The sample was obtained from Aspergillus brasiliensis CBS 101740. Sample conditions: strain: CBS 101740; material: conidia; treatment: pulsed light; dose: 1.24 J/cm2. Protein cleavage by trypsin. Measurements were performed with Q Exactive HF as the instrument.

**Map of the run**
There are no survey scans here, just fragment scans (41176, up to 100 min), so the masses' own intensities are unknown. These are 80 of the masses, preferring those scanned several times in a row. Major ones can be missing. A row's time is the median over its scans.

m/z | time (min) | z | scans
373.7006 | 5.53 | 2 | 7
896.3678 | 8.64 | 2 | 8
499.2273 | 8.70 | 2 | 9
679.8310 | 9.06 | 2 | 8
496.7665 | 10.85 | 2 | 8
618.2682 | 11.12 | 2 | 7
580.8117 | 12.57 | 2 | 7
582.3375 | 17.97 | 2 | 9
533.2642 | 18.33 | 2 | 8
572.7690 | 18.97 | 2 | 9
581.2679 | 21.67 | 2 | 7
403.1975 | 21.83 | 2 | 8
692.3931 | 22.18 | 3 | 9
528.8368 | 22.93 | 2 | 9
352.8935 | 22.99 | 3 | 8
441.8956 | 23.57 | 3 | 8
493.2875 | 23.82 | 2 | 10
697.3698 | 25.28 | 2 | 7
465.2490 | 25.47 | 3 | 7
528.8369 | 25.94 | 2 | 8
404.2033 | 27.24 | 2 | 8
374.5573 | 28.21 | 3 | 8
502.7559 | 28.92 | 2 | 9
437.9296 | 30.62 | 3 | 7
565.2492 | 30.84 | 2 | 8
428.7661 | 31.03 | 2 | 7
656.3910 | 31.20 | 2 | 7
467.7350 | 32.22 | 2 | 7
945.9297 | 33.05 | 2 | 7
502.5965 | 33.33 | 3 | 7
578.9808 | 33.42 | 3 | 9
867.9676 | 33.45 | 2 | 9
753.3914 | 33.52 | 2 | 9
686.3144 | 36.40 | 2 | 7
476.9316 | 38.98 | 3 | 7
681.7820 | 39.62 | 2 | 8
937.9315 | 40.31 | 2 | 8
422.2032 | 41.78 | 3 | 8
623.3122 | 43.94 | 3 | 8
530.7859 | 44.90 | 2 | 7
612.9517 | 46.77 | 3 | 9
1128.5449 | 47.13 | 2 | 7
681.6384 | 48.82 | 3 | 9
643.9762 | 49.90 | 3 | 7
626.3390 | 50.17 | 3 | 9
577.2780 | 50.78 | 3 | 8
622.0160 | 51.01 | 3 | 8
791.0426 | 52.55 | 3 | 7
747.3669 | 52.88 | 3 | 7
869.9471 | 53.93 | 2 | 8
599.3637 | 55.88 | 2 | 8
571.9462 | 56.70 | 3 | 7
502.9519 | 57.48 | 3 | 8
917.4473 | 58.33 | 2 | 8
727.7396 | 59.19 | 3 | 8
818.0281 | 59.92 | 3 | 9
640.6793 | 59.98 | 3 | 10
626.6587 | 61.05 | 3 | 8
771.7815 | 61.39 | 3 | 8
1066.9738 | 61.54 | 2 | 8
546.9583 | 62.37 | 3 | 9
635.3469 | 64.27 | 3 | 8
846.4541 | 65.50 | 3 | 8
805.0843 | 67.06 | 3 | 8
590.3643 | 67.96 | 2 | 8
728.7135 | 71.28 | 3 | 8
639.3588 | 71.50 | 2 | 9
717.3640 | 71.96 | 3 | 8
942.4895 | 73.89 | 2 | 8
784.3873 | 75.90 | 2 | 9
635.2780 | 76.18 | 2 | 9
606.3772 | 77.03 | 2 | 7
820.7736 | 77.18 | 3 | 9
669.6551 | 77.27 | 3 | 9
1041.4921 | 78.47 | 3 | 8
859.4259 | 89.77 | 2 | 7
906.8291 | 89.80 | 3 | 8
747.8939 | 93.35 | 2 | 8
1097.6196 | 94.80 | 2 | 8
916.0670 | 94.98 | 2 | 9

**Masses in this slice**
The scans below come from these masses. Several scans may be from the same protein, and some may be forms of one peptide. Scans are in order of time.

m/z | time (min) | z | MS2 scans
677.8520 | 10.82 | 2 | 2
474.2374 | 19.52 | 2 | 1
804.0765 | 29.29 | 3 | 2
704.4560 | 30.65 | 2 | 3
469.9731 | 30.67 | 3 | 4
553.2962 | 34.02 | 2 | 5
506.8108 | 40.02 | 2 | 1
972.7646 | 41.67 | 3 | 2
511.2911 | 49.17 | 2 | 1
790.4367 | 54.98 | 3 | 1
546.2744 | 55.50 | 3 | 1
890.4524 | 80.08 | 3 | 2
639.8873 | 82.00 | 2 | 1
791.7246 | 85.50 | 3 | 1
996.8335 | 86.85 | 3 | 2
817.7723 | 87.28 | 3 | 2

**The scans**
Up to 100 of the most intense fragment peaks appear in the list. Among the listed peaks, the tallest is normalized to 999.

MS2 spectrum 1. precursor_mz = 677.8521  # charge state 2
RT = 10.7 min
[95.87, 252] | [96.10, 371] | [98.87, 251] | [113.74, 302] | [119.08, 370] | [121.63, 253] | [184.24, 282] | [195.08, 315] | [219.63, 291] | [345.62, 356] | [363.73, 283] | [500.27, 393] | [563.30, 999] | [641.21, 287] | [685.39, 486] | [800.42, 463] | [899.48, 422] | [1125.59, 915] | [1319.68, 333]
Top hit: TQPEVN[+0.9840]GKPVER [90%]
Peaks accounted for:
500.27,y4+
685.39,y6+
800.42,y7+
899.48,y8+
1125.59,y10+
563.30,y10++

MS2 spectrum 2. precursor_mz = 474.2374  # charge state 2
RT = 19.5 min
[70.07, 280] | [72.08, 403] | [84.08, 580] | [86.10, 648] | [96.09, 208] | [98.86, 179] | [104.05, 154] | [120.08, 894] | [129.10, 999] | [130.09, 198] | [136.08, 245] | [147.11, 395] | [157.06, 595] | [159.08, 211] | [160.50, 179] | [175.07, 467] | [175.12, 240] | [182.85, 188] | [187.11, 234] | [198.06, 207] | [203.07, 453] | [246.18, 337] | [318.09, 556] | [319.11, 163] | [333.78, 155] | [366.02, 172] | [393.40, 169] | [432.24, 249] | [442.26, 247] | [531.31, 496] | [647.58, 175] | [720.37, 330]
Top hit: SDDVVGEVK [99%]
Peaks accounted for:
147.11,y1+
246.18,y2+
432.24,y4+
531.31,y5+
203.07,b2+
318.09,b3+
129.10,y1-H2O+
130.09,y1-NH3+
175.07,a2+
72.08,Imm-V
84.08,Imm-K-NH3

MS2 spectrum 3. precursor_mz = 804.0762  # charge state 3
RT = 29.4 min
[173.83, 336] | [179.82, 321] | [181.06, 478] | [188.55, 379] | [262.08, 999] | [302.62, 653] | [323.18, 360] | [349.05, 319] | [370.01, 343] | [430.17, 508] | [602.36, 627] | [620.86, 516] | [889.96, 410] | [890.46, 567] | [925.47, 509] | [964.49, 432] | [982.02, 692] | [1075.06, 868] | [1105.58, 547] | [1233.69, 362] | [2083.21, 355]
Top hit: NM[+15.9949]SVIAHVDHGKSTLSDSLVQR [90%]
Peaks accounted for:
602.36,y5+
1105.58,y10+
1233.69,y11+
889.96,y16++
925.47,y17++
982.02,y18++
1075.06,y20++
262.08,b2+
430.17,b4-H2O+
323.18,int HGK
890.46,y16++ M+1

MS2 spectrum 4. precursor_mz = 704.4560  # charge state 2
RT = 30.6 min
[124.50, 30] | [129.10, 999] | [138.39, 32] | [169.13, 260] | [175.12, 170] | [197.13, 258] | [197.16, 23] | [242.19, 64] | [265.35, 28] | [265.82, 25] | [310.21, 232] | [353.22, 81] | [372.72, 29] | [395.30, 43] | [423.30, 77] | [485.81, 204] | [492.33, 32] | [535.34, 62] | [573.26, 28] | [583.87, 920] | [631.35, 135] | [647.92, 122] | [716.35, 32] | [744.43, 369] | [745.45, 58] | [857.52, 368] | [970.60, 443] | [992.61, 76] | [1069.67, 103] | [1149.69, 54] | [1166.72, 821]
Top hit: IKPVLIINKVDR [99%]
Peaks accounted for:
175.12,y1+
631.35,y5+
744.43,y6+
372.72,y6++
857.52,y7+
970.60,y8+
485.81,y8++
1069.67,y9+
535.34,y9++
1166.72,y10+
583.87,y10++
647.92,y11++
242.19,b2+
1149.69,y10-NH3+
169.13,int PV-CO
197.13,int PV
310.21,int PVL
423.30,int PVLI

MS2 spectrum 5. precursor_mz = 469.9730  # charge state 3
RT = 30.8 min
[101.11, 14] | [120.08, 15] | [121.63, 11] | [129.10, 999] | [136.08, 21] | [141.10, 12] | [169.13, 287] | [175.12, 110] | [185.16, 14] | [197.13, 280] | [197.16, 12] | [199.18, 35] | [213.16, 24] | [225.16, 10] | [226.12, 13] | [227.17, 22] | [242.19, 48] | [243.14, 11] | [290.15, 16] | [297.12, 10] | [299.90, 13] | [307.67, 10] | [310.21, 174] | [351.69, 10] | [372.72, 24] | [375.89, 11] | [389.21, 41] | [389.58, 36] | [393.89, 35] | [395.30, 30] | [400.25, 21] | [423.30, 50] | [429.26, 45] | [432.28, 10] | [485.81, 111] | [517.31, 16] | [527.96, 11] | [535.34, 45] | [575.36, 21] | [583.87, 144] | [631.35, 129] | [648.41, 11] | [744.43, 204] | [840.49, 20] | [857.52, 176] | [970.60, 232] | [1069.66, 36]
The same neutral mass as scan 4, in a different charge state and at about the same time. Shared peaks include scan 4's y6+, y6++, y7+, y8+, y8++, y9+, y9++ and y10++.
Top hit: IKPVLIINKVDR [99%]
Peaks accounted for:
175.12,y1+
290.15,y2+
389.21,y3+
517.31,y4+
631.35,y5+
744.43,y6+
372.72,y6++
857.52,y7+
429.26,y7++
970.60,y8+
485.81,y8++
1069.66,y9+
535.34,y9++
583.87,y10++
389.58,y10+++
432.28,y11+++
242.19,b2+
307.67,y5-NH3++
840.49,y7-NH3+
575.36,y10-NH3++
225.16,b2-NH3+
310.21,int PVL
423.30,int PVLI
101.11,Imm-K

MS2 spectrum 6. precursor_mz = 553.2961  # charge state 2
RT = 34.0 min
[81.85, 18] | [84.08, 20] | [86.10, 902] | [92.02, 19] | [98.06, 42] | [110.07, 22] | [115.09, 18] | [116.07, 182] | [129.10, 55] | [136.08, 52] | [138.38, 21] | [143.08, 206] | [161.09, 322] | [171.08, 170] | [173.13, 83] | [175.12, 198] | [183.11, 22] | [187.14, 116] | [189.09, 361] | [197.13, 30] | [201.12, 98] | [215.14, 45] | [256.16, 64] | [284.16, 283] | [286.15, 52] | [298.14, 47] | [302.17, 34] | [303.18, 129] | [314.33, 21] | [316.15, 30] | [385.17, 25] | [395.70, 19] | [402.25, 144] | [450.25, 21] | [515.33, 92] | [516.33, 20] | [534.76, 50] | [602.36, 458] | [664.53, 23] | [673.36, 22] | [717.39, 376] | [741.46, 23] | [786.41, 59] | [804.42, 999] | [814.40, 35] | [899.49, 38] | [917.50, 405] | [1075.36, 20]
Top hit: STLSDSLVQR [99%]
Peaks accounted for:
175.12,y1+
303.18,y2+
402.25,y3+
515.33,y4+
602.36,y5+
717.39,y6+
804.42,y7+
917.50,y8+
189.09,b2+
302.17,b3+
286.15,y2-NH3+
786.41,y7-H2O+
899.49,y8-H2O+
450.25,y8-H2O++
171.08,b2-H2O+
284.16,b3-H2O+
161.09,a2+
173.13,int LS-CO
183.11,int LS-H2O
187.14,int TL-CO
197.13,int TL-H2O
201.12,int LS
215.14,int TL
298.14,int LSD-H2O
316.15,int LSD
86.10,Imm-L/I

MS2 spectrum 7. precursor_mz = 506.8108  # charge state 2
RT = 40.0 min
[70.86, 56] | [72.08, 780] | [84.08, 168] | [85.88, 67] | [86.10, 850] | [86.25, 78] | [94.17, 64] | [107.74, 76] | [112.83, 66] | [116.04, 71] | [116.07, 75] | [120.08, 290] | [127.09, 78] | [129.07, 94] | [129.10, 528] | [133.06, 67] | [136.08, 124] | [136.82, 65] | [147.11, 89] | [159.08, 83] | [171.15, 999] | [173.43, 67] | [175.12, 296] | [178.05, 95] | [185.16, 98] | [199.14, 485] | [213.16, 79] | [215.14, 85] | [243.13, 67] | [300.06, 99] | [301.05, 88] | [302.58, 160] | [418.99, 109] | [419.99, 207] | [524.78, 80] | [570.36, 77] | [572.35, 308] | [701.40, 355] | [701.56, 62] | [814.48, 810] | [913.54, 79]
Top hit: VVLENAIVR [99%]
Peaks accounted for:
175.12,y1+
572.35,y5+
701.40,y6+
814.48,y7+
913.54,y8+
199.14,b2+
171.15,a2+
185.16,int VL-CO
213.16,int VL
215.14,int LE-CO
243.13,int LE
72.08,Imm-V
86.10,Imm-L/I

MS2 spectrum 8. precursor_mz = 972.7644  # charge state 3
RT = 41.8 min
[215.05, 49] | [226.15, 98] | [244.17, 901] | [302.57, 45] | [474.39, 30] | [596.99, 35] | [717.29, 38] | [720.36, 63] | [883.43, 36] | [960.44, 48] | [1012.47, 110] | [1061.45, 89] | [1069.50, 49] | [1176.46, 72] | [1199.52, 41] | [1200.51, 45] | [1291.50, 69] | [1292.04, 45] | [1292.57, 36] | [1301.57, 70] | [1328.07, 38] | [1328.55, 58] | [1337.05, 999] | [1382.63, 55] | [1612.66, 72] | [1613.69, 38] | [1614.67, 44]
Top hit: YRGETLYEGPTDDDC[+57.0215]AIGIRDC[+57.0215]DPK [90%]
Peaks accounted for:
244.17,y2+
960.44,y8+
720.36,b6+
883.43,b7+
1012.47,b8+
1069.50,b9+
1382.63,b12+
1612.66,b14+
1199.52,b21++
1337.05,b23++
226.15,y2-H2O+
1328.07,b23-H2O++
1328.55,b23-NH3++

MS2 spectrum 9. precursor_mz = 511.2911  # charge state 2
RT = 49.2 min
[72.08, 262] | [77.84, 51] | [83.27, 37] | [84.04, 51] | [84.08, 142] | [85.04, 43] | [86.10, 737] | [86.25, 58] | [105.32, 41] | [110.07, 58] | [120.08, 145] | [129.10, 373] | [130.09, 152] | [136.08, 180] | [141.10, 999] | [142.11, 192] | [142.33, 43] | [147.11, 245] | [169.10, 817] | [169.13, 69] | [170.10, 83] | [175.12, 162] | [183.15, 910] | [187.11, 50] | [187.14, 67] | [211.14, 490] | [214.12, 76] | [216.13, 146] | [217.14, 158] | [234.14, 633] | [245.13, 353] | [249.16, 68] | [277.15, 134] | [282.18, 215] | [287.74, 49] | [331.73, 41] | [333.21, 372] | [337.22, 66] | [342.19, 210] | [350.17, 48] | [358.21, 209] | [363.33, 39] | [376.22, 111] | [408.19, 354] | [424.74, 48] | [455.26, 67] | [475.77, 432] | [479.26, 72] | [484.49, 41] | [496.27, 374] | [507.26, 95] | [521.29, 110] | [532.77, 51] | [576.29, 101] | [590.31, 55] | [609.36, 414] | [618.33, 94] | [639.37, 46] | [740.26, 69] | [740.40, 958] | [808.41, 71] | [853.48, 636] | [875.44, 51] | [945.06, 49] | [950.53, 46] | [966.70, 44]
Top hit: APLMLYVSK [99%]
Peaks accounted for:
147.11,y1+
234.14,y2+
333.21,y3+
496.27,y4+
609.36,y5+
740.40,y6+
853.48,y7+
950.53,y8+
475.77,y8++
169.10,b2+
282.18,b3+
129.10,y1-H2O+
130.09,y1-NH3+
216.13,y2-H2O+
141.10,a2+
183.15,int PL-CO
187.11,int VS
211.14,int PL
217.14,int LM-CO
245.13,int LM
249.16,int LY-CO
277.15,int LY
342.19,int PLM
350.17,int YVS
358.21,int LML
376.22,int LYV
408.19,int MLY
455.26,int PLML
507.26,int MLYV
618.33,int PLMLY
72.08,Imm-V
84.08,Imm-K-NH3
86.10,Imm-L/I
136.08,Imm-Y

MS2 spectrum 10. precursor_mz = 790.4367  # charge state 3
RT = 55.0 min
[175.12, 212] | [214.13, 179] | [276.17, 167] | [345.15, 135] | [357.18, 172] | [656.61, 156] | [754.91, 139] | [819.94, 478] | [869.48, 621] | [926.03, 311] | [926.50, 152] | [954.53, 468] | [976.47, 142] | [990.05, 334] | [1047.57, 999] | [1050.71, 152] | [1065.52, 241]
Top hit: FKDAGLVLQNPTLEGVNELRR [90%]
Peaks accounted for:
175.12,y1+
819.94,y14++
869.48,y15++
926.03,y16++
954.53,y17++
990.05,y18++
1047.57,y19++
276.17,b2+
754.91,b14-H2O++
357.18,int NEL

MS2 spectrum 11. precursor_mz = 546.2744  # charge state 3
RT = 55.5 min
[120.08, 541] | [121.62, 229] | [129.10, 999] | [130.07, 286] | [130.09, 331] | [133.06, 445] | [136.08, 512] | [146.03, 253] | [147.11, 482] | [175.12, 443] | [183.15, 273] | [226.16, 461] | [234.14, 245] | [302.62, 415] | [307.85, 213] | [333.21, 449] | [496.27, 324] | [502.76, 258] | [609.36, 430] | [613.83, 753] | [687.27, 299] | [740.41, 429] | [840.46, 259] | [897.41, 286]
Against scan 9, this peptide measures about 615.23 Da heavier. Shared peaks include scan 9's y1+, y2+, y3+, y4+, y5+ and y6+. Shifted by that mass: that scan's b3+ to 897.41 (b8+ here).
Top hit: DC[+57.0215]DPKAPLMLYVSK [99%]
Peaks accounted for:
147.11,y1+
234.14,y2+
333.21,y3+
496.27,y4+
609.36,y5+
740.41,y6+
687.27,b6+
897.41,b8+
129.10,y1-H2O+
130.09,y1-NH3+
136.08,Imm-Y

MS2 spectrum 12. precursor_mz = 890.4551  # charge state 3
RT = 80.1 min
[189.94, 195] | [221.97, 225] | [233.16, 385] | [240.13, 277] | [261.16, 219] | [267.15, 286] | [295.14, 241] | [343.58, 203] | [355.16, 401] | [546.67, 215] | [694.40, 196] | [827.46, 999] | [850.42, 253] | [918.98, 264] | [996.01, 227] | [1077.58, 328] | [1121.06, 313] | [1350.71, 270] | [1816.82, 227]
Top hit: FLPAADAM[+15.9949]LEMIC[+57.0215]IHLPSPVTAQK [80%]; or FLPAADAMLEM[+15.9949]IC[+57.0215]IHLPSPVTAQK [10%]
Peaks accounted for, assuming the first:
827.46,y8+
1077.58,y10+
1350.71,y12+
918.98,y16++
1121.06,y20++
261.16,b2+
233.16,a2+
240.13,int PAA

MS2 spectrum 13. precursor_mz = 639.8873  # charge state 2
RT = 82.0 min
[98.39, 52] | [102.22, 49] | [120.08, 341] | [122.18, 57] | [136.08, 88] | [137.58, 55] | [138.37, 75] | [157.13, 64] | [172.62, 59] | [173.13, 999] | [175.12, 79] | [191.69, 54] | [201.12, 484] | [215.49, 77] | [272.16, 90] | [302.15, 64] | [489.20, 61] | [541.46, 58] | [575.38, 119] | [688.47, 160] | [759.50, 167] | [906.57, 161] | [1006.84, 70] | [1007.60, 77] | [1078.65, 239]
Top hit: SIATFAITTLLK [99%]
Peaks accounted for:
575.38,y5+
688.47,y6+
759.50,y7+
906.57,y8+
1007.60,y9+
1078.65,y10+
201.12,b2+
272.16,b3+
173.13,a2+
120.08,Imm-F

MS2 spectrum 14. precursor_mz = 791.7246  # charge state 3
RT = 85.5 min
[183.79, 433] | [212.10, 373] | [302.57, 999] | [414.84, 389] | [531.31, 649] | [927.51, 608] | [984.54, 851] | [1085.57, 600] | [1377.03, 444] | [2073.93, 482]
Top hit: ETNAGDPNLGTAFTGPLWWVAR [60%]
Peaks accounted for:
531.31,y4+
927.51,y7+
984.54,y8+
1085.57,y9+
212.10,int PN

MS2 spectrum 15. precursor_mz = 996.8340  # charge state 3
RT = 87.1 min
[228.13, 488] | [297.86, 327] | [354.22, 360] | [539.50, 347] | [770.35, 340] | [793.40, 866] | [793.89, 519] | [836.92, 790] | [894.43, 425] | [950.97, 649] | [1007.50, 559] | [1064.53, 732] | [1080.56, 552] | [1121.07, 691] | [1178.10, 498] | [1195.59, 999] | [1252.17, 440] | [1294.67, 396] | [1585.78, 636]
Top hit: VDGSEFLINLIDSPGHVDFSSEVTAALR [90%]
Peaks accounted for:
1080.56,y10+
1195.59,y11+
1294.67,y12+
1585.78,y15+
793.40,y15++
836.92,y16++
894.43,y17++
950.97,y18++
1007.50,y19++
1064.53,y20++
1121.07,y21++
228.13,int IN

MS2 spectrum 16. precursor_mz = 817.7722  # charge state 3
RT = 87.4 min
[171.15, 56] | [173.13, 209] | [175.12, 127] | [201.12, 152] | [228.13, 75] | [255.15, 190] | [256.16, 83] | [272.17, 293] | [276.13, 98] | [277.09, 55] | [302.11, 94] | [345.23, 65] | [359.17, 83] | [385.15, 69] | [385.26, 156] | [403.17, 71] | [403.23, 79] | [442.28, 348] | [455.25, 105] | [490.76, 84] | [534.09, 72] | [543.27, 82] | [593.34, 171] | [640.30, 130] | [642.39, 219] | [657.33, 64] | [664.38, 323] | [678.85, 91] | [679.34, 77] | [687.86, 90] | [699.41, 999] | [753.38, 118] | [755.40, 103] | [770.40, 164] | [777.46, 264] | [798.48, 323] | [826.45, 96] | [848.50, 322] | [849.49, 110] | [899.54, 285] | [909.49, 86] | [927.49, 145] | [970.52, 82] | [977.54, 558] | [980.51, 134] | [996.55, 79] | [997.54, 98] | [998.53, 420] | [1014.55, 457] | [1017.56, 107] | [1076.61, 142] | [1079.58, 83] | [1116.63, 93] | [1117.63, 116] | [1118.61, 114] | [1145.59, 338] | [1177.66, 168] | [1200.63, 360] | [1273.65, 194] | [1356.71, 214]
Top hit: AVAERVEATAFQTVEALATFVAR with an M+1 precursor [99%]
Peaks accounted for:
175.12,y1+
345.23,y3+
593.34,y5+
664.38,y6+
777.46,y7+
848.50,y8+
977.54,y9+
1076.61,y10+
1177.66,y11+
755.40,b7+
826.45,b8+
927.49,b9+
998.53,b10+
1145.59,b11+
1273.65,b12+
687.86,b13++
255.15,b5-H2O++
909.49,b9-H2O+
455.25,b9-H2O++
980.51,b10-H2O+
490.76,b10-H2O++
1356.71,b13-H2O+
678.85,b13-H2O++
679.34,b13-NH3++
173.13,int TV-CO
201.12,int TV
256.16,int ALA
276.13,int FQ

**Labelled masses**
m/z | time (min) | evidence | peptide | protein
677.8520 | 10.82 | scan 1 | TQPEVN[+0.9840]GKPVER | Elongation factor 2 (A0A1L9UWY7)
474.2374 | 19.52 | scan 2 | SDDVVGEVK | Citrate synthase (A0A1L9UBK7)
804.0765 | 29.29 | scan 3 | NM[+15.9949]SVIAHVDHGKSTLSDSLVQR | Elongation factor 2 (A0A1L9UWY7)
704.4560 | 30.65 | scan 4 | IKPVLIINKVDR | Elongation factor 2 (A0A1L9UWY7)
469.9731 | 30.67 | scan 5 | IKPVLIINKVDR | Elongation factor 2 (A0A1L9UWY7)
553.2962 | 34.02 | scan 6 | STLSDSLVQR | Elongation factor 2 (A0A1L9UWY7)
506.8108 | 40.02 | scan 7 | VVLENAIVR | Coatomer subunit gamma (A0A1L9ULW1)
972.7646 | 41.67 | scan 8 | YRGETLYEGPTDDDC[+57.0215]AIGIRDC[+57.0215]DPK | Elongation factor 2 (A0A1L9UWY7)
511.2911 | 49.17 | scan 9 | APLMLYVSK | Elongation factor 2 (A0A1L9UWY7)
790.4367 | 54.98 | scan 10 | FKDAGLVLQNPTLEGVNELRR | PNPLA domain-containing protein (A0A1L9UKX2)
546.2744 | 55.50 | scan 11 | DC[+57.0215]DPKAPLMLYVSK | Elongation factor 2 (A0A1L9UWY7)
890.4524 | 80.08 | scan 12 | FLPAADAM[+15.9949]LEMIC[+57.0215]IHLPSPVTAQK (site uncertain) | Elongation factor 2 (A0A1L9UWY7)
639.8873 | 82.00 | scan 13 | SIATFAITTLLK | Coatomer subunit gamma (A0A1L9ULW1)
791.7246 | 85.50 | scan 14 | ETNAGDPNLGTAFTGPLWWVAR (uncertain) | PNPLA domain-containing protein (A0A1L9UKX2), if the peptide is right
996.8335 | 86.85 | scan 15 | VDGSEFLINLIDSPGHVDFSSEVTAALR | Elongation factor 2 (A0A1L9UWY7)
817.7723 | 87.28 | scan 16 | AVAERVEATAFQTVEALATFVAR with an M+1 precursor | dihydroneopterin aldolase (A0A1L9UK33)

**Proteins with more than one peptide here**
- Scans 1, 3, 4, 5, 6, 8, 9, 11, 12 and 15: 9 peptides of Elongation factor 2 (ASPBRDRAFT_400991, A0A1L9UWY7). These scans cover residues 9-30, 82-109, 140-151, 249-260 and 316-373 of its 832 residues.
- Scans 7 and 13: 2 peptides of Coatomer subunit gamma (ASPBRDRAFT_54474, A0A1L9ULW1). These scans cover residues 356-367 and 497-505 of its 916 residues.